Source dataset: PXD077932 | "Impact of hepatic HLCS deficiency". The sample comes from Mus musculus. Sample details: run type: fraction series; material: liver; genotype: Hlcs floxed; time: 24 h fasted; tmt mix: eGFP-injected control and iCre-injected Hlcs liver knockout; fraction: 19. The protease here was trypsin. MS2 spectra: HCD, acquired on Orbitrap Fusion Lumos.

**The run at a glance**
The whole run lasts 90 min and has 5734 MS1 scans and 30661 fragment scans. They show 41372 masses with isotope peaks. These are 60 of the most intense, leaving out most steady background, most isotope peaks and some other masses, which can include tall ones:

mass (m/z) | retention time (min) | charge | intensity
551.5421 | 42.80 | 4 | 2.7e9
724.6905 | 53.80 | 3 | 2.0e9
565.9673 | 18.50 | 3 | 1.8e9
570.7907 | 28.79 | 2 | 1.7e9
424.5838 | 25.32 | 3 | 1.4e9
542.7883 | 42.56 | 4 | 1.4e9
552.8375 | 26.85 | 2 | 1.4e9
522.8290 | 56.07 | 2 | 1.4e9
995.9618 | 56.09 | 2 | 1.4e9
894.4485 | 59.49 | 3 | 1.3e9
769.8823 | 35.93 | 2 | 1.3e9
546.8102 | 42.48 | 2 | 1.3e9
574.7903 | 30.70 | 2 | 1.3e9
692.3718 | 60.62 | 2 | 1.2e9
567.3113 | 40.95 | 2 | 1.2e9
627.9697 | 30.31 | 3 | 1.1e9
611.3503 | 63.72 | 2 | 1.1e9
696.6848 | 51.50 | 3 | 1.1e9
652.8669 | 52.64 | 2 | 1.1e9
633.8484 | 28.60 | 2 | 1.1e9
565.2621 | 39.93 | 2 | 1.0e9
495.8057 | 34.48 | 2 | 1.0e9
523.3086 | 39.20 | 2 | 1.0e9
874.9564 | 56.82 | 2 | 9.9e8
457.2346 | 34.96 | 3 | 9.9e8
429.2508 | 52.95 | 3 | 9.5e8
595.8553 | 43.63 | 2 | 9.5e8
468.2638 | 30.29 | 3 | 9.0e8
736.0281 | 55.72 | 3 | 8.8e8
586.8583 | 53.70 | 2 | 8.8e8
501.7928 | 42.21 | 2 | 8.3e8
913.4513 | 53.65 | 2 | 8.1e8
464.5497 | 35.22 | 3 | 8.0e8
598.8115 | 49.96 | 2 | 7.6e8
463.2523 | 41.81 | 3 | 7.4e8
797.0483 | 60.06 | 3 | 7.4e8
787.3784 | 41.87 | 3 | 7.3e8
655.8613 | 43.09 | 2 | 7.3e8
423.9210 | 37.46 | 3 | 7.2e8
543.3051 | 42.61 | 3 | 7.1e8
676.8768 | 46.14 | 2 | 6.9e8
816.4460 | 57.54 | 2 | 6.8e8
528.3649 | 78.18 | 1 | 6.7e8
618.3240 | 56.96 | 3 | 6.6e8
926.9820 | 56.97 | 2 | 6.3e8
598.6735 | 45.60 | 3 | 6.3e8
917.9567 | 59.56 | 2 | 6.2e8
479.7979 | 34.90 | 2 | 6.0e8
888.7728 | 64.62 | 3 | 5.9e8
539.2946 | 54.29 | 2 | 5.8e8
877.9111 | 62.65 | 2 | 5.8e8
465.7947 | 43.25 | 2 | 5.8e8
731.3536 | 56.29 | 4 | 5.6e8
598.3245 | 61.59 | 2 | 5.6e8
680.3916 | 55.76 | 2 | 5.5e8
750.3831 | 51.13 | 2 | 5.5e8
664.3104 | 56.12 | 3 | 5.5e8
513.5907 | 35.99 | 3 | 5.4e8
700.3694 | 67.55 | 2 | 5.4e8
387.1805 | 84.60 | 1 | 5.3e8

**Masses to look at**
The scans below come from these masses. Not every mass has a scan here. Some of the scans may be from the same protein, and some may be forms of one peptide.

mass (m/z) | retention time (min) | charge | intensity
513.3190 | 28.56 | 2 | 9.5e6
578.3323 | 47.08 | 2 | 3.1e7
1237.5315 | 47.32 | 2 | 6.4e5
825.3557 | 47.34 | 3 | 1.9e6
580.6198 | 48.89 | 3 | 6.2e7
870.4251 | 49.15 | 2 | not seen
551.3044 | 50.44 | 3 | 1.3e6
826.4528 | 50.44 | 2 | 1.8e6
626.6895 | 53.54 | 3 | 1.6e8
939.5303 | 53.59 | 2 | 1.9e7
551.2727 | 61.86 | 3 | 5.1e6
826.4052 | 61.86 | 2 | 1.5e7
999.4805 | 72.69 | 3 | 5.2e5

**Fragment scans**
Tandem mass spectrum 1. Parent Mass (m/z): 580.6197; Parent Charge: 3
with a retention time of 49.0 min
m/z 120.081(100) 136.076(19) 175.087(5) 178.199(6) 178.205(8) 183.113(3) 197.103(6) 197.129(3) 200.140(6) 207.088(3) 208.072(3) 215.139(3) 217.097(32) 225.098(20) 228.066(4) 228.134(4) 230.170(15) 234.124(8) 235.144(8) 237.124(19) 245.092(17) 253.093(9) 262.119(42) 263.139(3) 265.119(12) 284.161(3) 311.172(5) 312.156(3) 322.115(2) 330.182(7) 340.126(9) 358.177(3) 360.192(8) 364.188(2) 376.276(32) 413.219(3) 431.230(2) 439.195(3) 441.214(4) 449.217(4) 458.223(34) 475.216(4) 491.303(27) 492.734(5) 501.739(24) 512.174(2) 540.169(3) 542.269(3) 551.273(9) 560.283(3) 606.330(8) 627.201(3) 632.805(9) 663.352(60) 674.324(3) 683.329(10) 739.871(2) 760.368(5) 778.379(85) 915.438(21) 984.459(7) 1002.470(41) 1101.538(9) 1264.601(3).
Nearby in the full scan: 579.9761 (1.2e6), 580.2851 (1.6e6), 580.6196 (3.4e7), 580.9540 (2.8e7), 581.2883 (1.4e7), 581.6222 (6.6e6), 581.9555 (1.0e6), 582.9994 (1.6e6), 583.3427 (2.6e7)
Match: FNLTYVSHDGDDK(tmt)
Estimated probability: 0.99
From: Threonine--tRNA ligase 1, cytoplasmic (Tars1, Q9D0R2)
Matched peaks:
* 376.276 = y1
* 491.303 = y2
* 606.330 = y3
* 663.352 = y4
* 778.379 = y5
* 915.438 = y6
* 458.223 = y6(2+)
* 1002.470 = y7
* 501.739 = y7(2+)
* 1101.538 = y8
* 551.273 = y8(2+)
* 1264.601 = y9
* 632.805 = y9(2+)
* 683.329 = y10(2+)
* 739.871 = y11(2+)
* 262.119 = b2
* 760.368 = y5-H2O
* 449.217 = y6-H2O(2+)
* 984.459 = y7-H2O
* 492.734 = y7-H2O(2+)
* 542.269 = y8-H2O(2+)
* 674.324 = y10-H2O(2+)
* 245.092 = b2-NH3
* 358.177 = b3-NH3
* 234.124 = a2
* 197.103 = int(SH-CO)
* 197.129 = int(LT-H2O)
* 200.140 = int(NL-CO)
* 207.088 = int(SH-H2O)
* 215.139 = int(LT)
* 225.098 = int(SH)
* 228.134 = int(NL)
* 235.144 = int(YV-CO)
* 237.124 = int(TY-CO)
* 253.093 = int(HD)
* 263.139 = int(YV)
* 265.119 = int(TY)
* 322.115 = int(SHD-H2O)
* 340.126 = int(SHD)
* 364.188 = int(TYV)
* 439.195 = int(VSHD)
* 120.081 = F immonium
* 136.076 = Y immonium
* 230.170 = intact tag

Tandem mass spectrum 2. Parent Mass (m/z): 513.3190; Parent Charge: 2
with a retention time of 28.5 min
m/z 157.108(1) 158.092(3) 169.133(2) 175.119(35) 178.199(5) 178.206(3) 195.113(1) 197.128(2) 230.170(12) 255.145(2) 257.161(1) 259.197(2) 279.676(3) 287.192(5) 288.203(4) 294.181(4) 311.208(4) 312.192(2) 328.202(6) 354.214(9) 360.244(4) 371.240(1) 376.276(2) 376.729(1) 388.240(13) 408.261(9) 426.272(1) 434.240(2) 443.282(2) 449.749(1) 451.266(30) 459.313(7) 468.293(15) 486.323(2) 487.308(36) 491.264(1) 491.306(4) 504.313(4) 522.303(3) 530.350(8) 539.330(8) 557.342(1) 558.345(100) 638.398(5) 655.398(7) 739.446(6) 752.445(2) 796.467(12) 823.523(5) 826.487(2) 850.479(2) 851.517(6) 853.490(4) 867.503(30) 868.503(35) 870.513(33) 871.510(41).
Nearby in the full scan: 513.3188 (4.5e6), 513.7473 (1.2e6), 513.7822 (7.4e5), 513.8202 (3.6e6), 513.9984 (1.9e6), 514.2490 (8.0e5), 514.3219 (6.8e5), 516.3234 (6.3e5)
Match: (tmt)-GTVAPPVR
Estimated probability: 0.99
From: Isoaspartyl peptidase/L-asparaginase (Asrgl1, Q8C0M9)
Matched peaks:
* 175.119 = y1
* 371.240 = y3
* 468.293 = y4
* 539.330 = y5
* 638.398 = y6
* 739.446 = y7
* 287.192 = b1
* 388.240 = b2
* 487.308 = b3
* 558.345 = b4
* 655.398 = b5
* 752.445 = b6
* 851.517 = b7
* 157.108 = y1-H2O
* 158.092 = y1-NH3
* 257.161 = y2-NH3
* 354.214 = y3-NH3
* 451.266 = y4-NH3
* 522.303 = y5-NH3
* 259.197 = a1
* 360.244 = a2
* 459.313 = a3
* 530.350 = a4
* 823.523 = a7
* 504.313 = p-H2O(2+)
* 169.133 = int(PV-CO)
* 195.113 = int(PP)
* 197.128 = int(PV)
* 294.181 = int(PPV)
* 230.170 = intact tag

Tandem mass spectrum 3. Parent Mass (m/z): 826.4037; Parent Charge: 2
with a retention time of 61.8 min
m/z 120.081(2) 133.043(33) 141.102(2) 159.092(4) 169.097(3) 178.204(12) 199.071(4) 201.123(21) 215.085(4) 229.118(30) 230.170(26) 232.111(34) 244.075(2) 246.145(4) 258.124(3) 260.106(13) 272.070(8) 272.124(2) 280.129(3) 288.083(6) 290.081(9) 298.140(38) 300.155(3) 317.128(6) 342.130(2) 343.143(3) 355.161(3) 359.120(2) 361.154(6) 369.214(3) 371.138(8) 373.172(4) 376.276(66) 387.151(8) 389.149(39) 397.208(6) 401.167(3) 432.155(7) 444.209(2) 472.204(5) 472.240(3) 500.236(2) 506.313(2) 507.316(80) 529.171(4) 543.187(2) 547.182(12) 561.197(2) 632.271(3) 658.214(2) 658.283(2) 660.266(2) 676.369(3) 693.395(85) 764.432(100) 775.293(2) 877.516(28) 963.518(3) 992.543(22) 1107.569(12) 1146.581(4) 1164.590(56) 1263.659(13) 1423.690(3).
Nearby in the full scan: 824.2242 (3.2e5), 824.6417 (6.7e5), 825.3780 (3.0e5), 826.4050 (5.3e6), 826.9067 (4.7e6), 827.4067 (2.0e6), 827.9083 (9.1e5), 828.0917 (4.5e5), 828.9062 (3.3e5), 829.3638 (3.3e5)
Match: VEC(cam)VGDDIAWMK(tmt)
Estimated probability: 0.99
From: Phosphoenolpyruvate carboxykinase, cytosolic [GTP] (Pck1, Q9Z2V4)
Matched peaks:
* 376.276 = y1
* 507.316 = y2
* 693.395 = y3
* 764.432 = y4
* 877.516 = y5
* 992.543 = y6
* 1107.569 = y7
* 1164.590 = y8
* 1263.659 = y9
* 1423.690 = y10
* 229.118 = b2
* 389.149 = b3
* 660.266 = b6
* 775.293 = b7
* 676.369 = y3-NH3
* 1146.581 = y8-H2O
* 371.138 = b3-H2O
* 201.123 = a2
* 361.154 = a3
* 632.271 = a6
* 232.111 = int(C(cam)V-CO)
* 258.124 = int(AW)
* 260.106 = int(C(cam)V)
* 272.070 = int(EC(cam)-H2O)
* 272.124 = int(VGD)
* 288.083 = int(GDD)
* 290.081 = int(EC(cam))
* 300.155 = int(DIA)
* 317.128 = int(C(cam)VG)
* 387.151 = int(VGDD)
* 401.167 = int(GDDI)
* 432.155 = int(C(cam)VGD)
* 133.043 = C(cam) immonium
* 159.092 = W immonium
* 230.170 = intact tag

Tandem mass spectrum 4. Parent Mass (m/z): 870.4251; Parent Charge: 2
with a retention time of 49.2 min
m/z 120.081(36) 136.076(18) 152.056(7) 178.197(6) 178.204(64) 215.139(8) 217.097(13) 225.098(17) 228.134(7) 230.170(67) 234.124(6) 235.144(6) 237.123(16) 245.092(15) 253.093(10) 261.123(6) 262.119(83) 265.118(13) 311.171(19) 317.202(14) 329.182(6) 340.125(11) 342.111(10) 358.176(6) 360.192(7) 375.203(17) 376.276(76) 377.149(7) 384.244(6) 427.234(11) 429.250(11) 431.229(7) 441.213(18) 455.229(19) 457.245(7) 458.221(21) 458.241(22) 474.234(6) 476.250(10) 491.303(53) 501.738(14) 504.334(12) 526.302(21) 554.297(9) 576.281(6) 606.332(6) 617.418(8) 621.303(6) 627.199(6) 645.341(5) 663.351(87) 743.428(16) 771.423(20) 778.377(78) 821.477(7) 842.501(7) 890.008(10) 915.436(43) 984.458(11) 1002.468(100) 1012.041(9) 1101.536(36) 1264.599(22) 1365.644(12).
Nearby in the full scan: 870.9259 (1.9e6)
Same neutral mass as scan 1, at another charge and at about the same time. The peaks in common include that scan's y4, y5, y6, y6(2+), y7, y7(2+), y8 and y9.
Match: FNLTYVSHDGDDK(tmt)
Estimated probability: 0.99
From: Threonine--tRNA ligase 1, cytoplasmic (Tars1, Q9D0R2)
Matched peaks:
* 376.276 = y1
* 491.303 = y2
* 606.332 = y3
* 663.351 = y4
* 778.377 = y5
* 915.436 = y6
* 458.221 = y6(2+)
* 1002.468 = y7
* 501.738 = y7(2+)
* 1101.536 = y8
* 1264.599 = y9
* 1365.644 = y10
* 262.119 = b2
* 375.203 = b3
* 476.250 = b4
* 645.341 = y4-H2O
* 984.458 = y7-H2O
* 245.092 = b2-NH3
* 358.176 = b3-NH3
* 458.241 = b4-H2O
* 621.303 = b5-H2O
* 234.124 = a2
* 215.139 = int(LT)
* 225.098 = int(SH)
* 228.134 = int(NL)
* 237.123 = int(TY-CO)
* 253.093 = int(HD)
* 265.118 = int(TY)
* 311.171 = int(NLT-H2O)
* 329.182 = int(NLT)
* 340.125 = int(SHD)
* 120.081 = F immonium
* 136.076 = Y immonium
* 230.170 = intact tag

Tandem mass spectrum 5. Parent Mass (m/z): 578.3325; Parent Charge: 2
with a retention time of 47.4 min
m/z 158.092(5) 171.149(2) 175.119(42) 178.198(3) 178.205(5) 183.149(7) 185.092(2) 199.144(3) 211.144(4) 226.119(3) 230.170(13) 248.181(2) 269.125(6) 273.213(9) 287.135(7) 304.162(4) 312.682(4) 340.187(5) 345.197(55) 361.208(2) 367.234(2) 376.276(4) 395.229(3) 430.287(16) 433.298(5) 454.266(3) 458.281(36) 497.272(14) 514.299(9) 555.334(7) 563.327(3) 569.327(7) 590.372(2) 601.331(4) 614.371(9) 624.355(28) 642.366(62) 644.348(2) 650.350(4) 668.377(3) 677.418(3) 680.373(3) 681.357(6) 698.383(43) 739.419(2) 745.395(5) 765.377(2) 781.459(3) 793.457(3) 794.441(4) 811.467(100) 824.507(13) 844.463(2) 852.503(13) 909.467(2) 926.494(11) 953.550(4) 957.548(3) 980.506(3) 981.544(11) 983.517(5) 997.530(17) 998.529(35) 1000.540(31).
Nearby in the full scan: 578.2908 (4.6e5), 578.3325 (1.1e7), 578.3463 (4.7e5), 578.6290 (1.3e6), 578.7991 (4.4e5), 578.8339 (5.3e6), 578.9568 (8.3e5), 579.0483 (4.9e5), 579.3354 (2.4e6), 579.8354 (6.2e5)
Match: (tmt)-DLPSPIER
Estimated probability: 0.99
From: Immunoglobulin heavy constant gamma 2B (Ighg2b, P01867)
Matched peaks:
* 175.119 = y1
* 304.162 = y2
* 514.299 = y4
* 601.331 = y5
* 698.383 = y6
* 811.467 = y7
* 345.197 = b1
* 458.281 = b2
* 555.334 = b3
* 642.366 = b4
* 739.419 = b5
* 852.503 = b6
* 981.544 = b7
* 158.092 = y1-NH3
* 287.135 = y2-NH3
* 497.272 = y4-NH3
* 680.373 = y6-H2O
* 681.357 = y6-NH3
* 793.457 = y7-H2O
* 794.441 = y7-NH3
* 624.355 = b4-H2O
* 430.287 = a2
* 614.371 = a4
* 824.507 = a6
* 953.550 = a7
* 569.327 = p-H2O(2+)
* 183.149 = int(LP-CO)
* 185.092 = int(PS)
* 211.144 = int(LP)
* 340.187 = int(PIE)
* 395.229 = int(LPSP)
* 230.170 = intact tag

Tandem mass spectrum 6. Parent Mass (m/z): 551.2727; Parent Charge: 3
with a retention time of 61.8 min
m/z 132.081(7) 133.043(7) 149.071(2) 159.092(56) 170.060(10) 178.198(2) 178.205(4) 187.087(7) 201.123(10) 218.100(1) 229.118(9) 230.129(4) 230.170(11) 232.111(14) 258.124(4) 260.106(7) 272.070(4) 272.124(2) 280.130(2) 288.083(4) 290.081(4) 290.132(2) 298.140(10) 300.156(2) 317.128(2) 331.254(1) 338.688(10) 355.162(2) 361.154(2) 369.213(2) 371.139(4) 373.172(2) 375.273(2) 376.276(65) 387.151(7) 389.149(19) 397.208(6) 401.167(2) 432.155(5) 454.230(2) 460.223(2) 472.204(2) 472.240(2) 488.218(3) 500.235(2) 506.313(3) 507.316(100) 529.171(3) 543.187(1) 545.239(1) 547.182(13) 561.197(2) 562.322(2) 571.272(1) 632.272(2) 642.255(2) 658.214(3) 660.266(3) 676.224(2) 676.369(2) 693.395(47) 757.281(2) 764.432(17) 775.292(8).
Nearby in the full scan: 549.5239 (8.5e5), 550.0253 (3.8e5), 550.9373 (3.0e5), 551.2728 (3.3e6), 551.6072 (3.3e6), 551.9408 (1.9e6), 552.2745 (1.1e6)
The same neutral mass as scan 3, in a different charge state and at about the same time. Shared peaks include scan 3's b2, b3, b6, b7, y1, y2, y3 and y4.
Match: VEC(cam)VGDDIAWMK(tmt)
Estimated probability: 0.99
From: Phosphoenolpyruvate carboxykinase, cytosolic [GTP] (Pck1, Q9Z2V4)
Matched peaks:
* 376.276 = y1
* 507.316 = y2
* 693.395 = y3
* 764.432 = y4
* 229.118 = b2
* 389.149 = b3
* 488.218 = b4
* 545.239 = b5
* 660.266 = b6
* 775.292 = b7
* 676.369 = y3-NH3
* 338.688 = y3-NH3(2+)
* 371.139 = b3-H2O
* 642.255 = b6-H2O
* 757.281 = b7-H2O
* 201.123 = a2
* 361.154 = a3
* 460.223 = a4
* 632.272 = a6
* 230.129 = int(AW-CO)
* 232.111 = int(C(cam)V-CO)
* 258.124 = int(AW)
* 260.106 = int(C(cam)V)
* 272.070 = int(EC(cam)-H2O)
* 272.124 = int(VGD)
* 288.083 = int(GDD)
* 290.081 = int(EC(cam))
* 300.156 = int(DIA)
* 317.128 = int(C(cam)VG)
* 387.151 = int(VGDD)
* 401.167 = int(GDDI)
* 432.155 = int(C(cam)VGD)
* 133.043 = C(cam) immonium
* 159.092 = W immonium
* 230.170 = intact tag

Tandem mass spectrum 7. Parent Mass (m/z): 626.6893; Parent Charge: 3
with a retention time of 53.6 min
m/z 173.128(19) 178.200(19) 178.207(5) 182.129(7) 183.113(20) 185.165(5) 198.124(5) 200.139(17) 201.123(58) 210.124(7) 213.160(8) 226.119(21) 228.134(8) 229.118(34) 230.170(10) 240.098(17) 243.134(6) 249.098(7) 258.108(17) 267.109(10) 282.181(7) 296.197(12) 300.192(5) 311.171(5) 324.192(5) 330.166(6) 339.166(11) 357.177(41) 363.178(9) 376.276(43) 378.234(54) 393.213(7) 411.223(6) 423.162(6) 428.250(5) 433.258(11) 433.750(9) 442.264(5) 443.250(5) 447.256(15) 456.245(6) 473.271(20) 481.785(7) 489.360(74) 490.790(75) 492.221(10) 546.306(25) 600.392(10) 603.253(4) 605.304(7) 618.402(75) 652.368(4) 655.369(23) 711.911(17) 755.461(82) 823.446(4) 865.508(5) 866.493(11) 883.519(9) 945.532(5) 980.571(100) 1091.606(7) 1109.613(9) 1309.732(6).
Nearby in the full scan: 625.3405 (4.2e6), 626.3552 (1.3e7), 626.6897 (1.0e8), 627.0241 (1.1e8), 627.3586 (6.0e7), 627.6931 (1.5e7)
Match: VEQVLSLEPQHELK(tmt)
Estimated probability: 0.99
From: Vesicle-associated membrane protein-associated protein B (Vapb, Q9QY76)
Matched peaks:
* 376.276 = y1
* 489.360 = y2
* 618.402 = y3
* 755.461 = y4
* 378.234 = y4(2+)
* 883.519 = y5
* 442.264 = y5(2+)
* 980.571 = y6
* 490.790 = y6(2+)
* 1109.613 = y7
* 1309.732 = y9
* 655.369 = y9(2+)
* 711.911 = y10(2+)
* 229.118 = b2
* 357.177 = b3
* 456.245 = b4
* 600.392 = y3-H2O
* 865.508 = y5-H2O
* 866.493 = y5-NH3
* 433.258 = y5-H2O(2+)
* 433.750 = y5-NH3(2+)
* 481.785 = y6-H2O(2+)
* 1091.606 = y7-H2O
* 546.306 = y7-H2O(2+)
* 339.166 = b3-H2O
* 201.123 = a2
* 428.250 = a4
* 185.165 = int(VL-CO)
* 198.124 = int(PQ-CO)
* 200.139 = int(QV-CO)
* 213.160 = int(VL)
* 226.119 = int(PQ)
* 228.134 = int(QV)
* 240.098 = int(EQ-H2O)
* 243.134 = int(LE)
* 249.098 = int(HE-H2O)
* 258.108 = int(EQ)
* 267.109 = int(HE)
* 282.181 = int(VLS-H2O)
* 300.192 = int(VLS)
* 330.166 = int(SLE)
* 363.178 = int(PQH)
* 443.250 = int(LSLE)
* 492.221 = int(EPQH)
* 605.304 = int(PQHEL)
* 230.170 = intact tag

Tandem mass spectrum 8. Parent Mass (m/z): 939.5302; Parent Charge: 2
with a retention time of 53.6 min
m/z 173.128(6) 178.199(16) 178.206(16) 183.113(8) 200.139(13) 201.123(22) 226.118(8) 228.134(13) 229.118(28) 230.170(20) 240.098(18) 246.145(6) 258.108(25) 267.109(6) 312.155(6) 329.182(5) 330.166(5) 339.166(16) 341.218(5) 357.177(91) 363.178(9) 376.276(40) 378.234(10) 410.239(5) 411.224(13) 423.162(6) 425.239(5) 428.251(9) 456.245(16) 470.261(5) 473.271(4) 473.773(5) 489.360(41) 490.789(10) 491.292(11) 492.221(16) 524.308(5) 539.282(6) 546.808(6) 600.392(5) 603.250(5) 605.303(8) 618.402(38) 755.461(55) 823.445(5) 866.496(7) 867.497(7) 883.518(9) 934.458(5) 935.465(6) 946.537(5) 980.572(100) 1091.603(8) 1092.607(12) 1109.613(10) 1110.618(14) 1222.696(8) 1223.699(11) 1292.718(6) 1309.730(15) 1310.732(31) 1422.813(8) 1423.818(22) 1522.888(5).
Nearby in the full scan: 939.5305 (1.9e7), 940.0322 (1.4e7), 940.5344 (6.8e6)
Same neutral mass as scan 7, in a different charge state and at about the same time. The peaks in common include scan 7's y1, y2, y3, y4, y5, y6, y7 and y9.
Match: VEQVLSLEPQHELK(tmt)
Estimated probability: 0.99
From: Vesicle-associated membrane protein-associated protein B (Vapb, Q9QY76)
Matched peaks:
* 376.276 = y1
* 489.360 = y2
* 618.402 = y3
* 755.461 = y4
* 883.518 = y5
* 980.572 = y6
* 1109.613 = y7
* 1222.696 = y8
* 1309.730 = y9
* 1422.813 = y10
* 229.118 = b2
* 357.177 = b3
* 456.245 = b4
* 600.392 = y3-H2O
* 866.496 = y5-NH3
* 1091.603 = y7-H2O
* 339.166 = b3-H2O
* 201.123 = a2
* 329.182 = a3
* 428.251 = a4
* 200.139 = int(QV-CO)
* 226.118 = int(PQ)
* 228.134 = int(QV)
* 240.098 = int(EQ-H2O)
* 258.108 = int(EQ)
* 267.109 = int(HE)
* 312.155 = int(SLE-H2O)
* 330.166 = int(SLE)
* 341.218 = int(QVL)
* 363.178 = int(PQH)
* 470.261 = int(EQVL)
* 492.221 = int(EPQH)
* 605.303 = int(PQHEL)
* 230.170 = intact tag
* 867.497 = y5-NH3 13C
* 1223.699 = y8 13C

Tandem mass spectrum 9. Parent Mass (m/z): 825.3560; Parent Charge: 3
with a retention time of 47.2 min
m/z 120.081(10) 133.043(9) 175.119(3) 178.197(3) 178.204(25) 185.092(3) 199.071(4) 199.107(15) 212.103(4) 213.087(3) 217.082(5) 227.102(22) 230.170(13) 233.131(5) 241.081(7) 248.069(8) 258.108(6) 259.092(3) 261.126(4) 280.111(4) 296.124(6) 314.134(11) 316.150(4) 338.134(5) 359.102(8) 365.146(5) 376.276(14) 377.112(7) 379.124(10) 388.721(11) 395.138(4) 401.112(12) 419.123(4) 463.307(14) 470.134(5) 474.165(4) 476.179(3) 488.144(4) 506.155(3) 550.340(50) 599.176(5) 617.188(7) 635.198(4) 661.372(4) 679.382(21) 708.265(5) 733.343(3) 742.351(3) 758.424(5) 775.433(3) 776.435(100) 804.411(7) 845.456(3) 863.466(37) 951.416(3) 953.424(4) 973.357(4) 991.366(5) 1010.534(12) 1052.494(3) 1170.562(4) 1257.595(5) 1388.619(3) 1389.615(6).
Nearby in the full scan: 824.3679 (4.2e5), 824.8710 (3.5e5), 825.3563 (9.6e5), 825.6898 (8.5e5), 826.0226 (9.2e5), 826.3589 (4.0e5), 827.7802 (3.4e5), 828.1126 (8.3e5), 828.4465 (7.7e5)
Match: EEC(cam)SEVQEPESC(cam)FSPESSK(tmt)
Estimated probability: 0.99
From: Afamin (Afm, O89020)
Matched peaks:
* 376.276 = y1
* 463.307 = y2
* 550.340 = y3
* 679.382 = y4
* 776.435 = y5
* 388.721 = y5(2+)
* 863.466 = y6
* 1010.534 = y7
* 1170.562 = y8
* 1257.595 = y9
* 742.351 = y11(2+)
* 259.092 = b2
* 419.123 = b3
* 506.155 = b4
* 635.198 = b5
* 991.366 = b8
* 661.372 = y4-H2O
* 758.424 = y5-H2O
* 845.456 = y6-H2O
* 733.343 = y11-H2O(2+)
* 241.081 = b2-H2O
* 401.112 = b3-H2O
* 488.144 = b4-H2O
* 617.188 = b5-H2O
* 973.357 = b8-H2O
* 185.092 = int(SP)
* 199.071 = int(SE-H2O)
* 199.107 = int(EP-CO)
* 217.082 = int(SE)
* 227.102 = int(EP)
* 248.069 = int(C(cam)S)
* 258.108 = int(QE)
* 296.124 = int(PES-H2O)
* 314.134 = int(PES)
* 316.150 = int(SEV)
* 359.102 = int(EC(cam)S-H2O)
* 377.112 = int(EC(cam)S)
* 395.138 = int(SC(cam)F)
* 474.165 = int(PESC(cam))
* 476.179 = int(C(cam)SEV)
* 708.265 = int(PESC(cam)FS)
* 120.081 = F immonium
* 133.043 = C(cam) immonium
* 230.170 = intact tag

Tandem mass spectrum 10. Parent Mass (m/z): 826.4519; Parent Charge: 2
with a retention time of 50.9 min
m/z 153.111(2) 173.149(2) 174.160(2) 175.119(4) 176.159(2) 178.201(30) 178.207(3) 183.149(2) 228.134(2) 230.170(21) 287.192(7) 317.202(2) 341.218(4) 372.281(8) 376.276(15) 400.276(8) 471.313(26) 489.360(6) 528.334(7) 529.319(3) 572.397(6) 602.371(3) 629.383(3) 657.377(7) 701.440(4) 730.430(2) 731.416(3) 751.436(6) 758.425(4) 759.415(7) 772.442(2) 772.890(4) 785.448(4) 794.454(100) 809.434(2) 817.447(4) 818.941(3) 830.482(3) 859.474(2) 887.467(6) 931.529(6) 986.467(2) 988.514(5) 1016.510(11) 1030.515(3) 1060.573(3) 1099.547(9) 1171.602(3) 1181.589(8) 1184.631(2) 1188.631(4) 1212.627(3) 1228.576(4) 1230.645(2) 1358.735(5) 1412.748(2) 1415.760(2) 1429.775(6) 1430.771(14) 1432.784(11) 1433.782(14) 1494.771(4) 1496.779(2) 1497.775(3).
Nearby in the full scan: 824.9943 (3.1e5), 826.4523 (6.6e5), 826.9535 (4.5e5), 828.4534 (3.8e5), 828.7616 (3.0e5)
Match: (tmt)-GIQETEEM(ox)LK(tmt)
Estimated probability: 0.99
From: Mitochondrial ubiquitin ligase activator of NFKB 1 (Mul1, Q8VCM5)
Matched peaks:
* 376.276 = y1
* 489.360 = y2
* 287.192 = b1
* 400.276 = b2
* 528.334 = b3
* 657.377 = b4
* 758.425 = b5
* 887.467 = b6
* 1016.510 = b7
* 572.397 = y3-CH4SO
* 701.440 = y4-CH4SO
* 830.482 = y5-CH4SO
* 931.529 = y6-CH4SO
* 1060.573 = y7-CH4SO
* 1188.631 = y8-CH4SO
* 1099.547 = b8-CH4SO
* 1212.627 = b9-CH4SO
* 372.281 = a2
* 629.383 = a4
* 730.430 = a5
* 859.474 = a6
* 988.514 = a7
* 794.454 = p-CH4SO(2+)
* 817.447 = p-H2O(2+)
* 230.170 = intact tag

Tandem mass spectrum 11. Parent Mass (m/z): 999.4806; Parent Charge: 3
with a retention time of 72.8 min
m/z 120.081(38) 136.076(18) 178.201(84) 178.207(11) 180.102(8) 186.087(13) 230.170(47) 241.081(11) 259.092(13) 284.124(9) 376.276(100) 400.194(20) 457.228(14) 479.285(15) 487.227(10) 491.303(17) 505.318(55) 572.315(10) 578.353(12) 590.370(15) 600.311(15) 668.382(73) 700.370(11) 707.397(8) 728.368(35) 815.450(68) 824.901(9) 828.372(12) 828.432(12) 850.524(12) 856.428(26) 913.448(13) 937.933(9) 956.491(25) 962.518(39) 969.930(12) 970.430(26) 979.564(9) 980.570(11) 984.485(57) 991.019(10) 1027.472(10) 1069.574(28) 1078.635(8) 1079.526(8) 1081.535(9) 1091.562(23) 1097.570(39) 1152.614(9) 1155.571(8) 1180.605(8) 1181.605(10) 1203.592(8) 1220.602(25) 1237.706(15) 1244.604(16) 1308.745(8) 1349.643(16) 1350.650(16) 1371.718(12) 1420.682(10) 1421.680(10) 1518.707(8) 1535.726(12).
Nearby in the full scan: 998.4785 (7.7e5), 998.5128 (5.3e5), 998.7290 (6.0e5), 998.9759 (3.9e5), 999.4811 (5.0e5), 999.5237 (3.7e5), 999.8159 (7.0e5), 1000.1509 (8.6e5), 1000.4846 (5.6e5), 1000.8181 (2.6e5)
Match: RQDSLQQGALM(ox)FANAEEEFFYEK(tmt)
Estimated probability: 0.99
From: BRCA2 and CDKN1A-interacting protein (Bccip, Q9CWI3)
Matched peaks:
* 376.276 = y1
* 505.318 = y2
* 668.382 = y3
* 815.450 = y4
* 962.518 = y5
* 1091.562 = y6
* 1220.602 = y7
* 1349.643 = y8
* 1420.682 = y9
* 400.194 = b3
* 487.227 = b4
* 600.311 = b5
* 728.368 = b6
* 856.428 = b7
* 913.448 = b8
* 457.228 = b8(2+)
* 984.485 = b9
* 1097.570 = b10
* 1244.604 = b11
* 1180.605 = b11-CH4SO
* 572.315 = a5
* 700.370 = a6
* 828.432 = a7
* 956.491 = a9
* 1069.574 = a10
* 186.087 = int(QG)
* 241.081 = int(EE-H2O)
* 259.092 = int(EE)
* 120.081 = F immonium
* 136.076 = Y immonium
* 230.170 = intact tag
* 1181.605 = b11-CH4SO 13C
* 1350.650 = y8 13C
* 1421.680 = y9 13C

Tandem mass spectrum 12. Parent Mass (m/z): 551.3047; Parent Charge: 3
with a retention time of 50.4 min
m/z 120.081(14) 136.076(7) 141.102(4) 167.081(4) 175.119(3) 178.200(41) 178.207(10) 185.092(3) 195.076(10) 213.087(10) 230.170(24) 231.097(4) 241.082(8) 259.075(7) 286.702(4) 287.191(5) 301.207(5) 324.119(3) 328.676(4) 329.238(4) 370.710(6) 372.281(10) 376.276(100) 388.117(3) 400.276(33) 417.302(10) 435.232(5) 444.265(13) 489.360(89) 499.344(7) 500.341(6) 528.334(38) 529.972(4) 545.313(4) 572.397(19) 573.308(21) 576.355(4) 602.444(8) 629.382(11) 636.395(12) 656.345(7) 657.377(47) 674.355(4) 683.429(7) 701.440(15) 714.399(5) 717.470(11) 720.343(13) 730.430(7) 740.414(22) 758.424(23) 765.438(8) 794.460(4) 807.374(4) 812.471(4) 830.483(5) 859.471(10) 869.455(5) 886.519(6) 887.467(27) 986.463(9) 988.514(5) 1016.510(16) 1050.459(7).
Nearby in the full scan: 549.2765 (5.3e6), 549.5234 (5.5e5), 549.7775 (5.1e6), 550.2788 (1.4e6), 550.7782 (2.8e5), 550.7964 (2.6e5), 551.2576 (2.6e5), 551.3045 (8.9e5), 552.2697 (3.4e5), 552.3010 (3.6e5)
The same neutral mass as scan 10, at another charge and at about the same time. Recurring here: that scan's b2, b3, b4, b5, b6, b7, y1 and y2.
Match: (tmt)-GIQETEEM(ox)LK(tmt)
Estimated probability: 0.99
From: Mitochondrial ubiquitin ligase activator of NFKB 1 (Mul1, Q8VCM5)
Matched peaks:
* 376.276 = y1
* 489.360 = y2
* 636.395 = y3
* 765.438 = y4
* 287.191 = b1
* 400.276 = b2
* 528.334 = b3
* 657.377 = b4
* 758.424 = b5
* 887.467 = b6
* 1016.510 = b7
* 572.397 = y3-CH4SO
* 701.440 = y4-CH4SO
* 830.483 = y5-CH4SO
* 674.355 = y9-H2O(2+)
* 740.414 = b5-H2O
* 869.455 = b6-H2O
* 372.281 = a2
* 500.341 = a3
* 629.382 = a4
* 730.430 = a5
* 859.471 = a6
* 988.514 = a7
* 529.972 = p-CH4SO(3+)
* 213.087 = int(ET-H2O)
* 231.097 = int(ET)
* 230.170 = intact tag

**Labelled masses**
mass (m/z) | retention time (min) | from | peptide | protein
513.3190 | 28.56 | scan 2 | (tmt)-GTVAPPVR | Asrgl1
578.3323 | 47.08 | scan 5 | (tmt)-DLPSPIER | Ighg2b
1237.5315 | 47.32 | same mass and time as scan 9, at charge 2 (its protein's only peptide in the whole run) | EEC(cam)SEVQEPESC(cam)FSPESSK(tmt) | Afm (rests on one peptide)
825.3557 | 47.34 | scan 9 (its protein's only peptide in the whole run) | EEC(cam)SEVQEPESC(cam)FSPESSK(tmt) | Afm (rests on one peptide)
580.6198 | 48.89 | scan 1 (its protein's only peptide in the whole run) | FNLTYVSHDGDDK(tmt) | Tars1 (rests on one peptide)
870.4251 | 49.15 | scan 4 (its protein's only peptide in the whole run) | FNLTYVSHDGDDK(tmt) | Tars1 (rests on one peptide)
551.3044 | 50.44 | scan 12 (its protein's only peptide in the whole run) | (tmt)-GIQETEEM(ox)LK(tmt) | Mul1 (rests on one peptide)
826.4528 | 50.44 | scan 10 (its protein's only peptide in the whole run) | (tmt)-GIQETEEM(ox)LK(tmt) | Mul1 (rests on one peptide)
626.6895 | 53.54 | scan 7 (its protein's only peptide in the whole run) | VEQVLSLEPQHELK(tmt) | Vapb (rests on one peptide)
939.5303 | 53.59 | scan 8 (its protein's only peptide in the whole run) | VEQVLSLEPQHELK(tmt) | Vapb (rests on one peptide)
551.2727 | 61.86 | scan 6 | VEC(cam)VGDDIAWMK(tmt) | Pck1
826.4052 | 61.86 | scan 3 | VEC(cam)VGDDIAWMK(tmt) | Pck1
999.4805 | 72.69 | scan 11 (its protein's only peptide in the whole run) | RQDSLQQGALM(ox)FANAEEEFFYEK(tmt) | Bccip (rests on one peptide)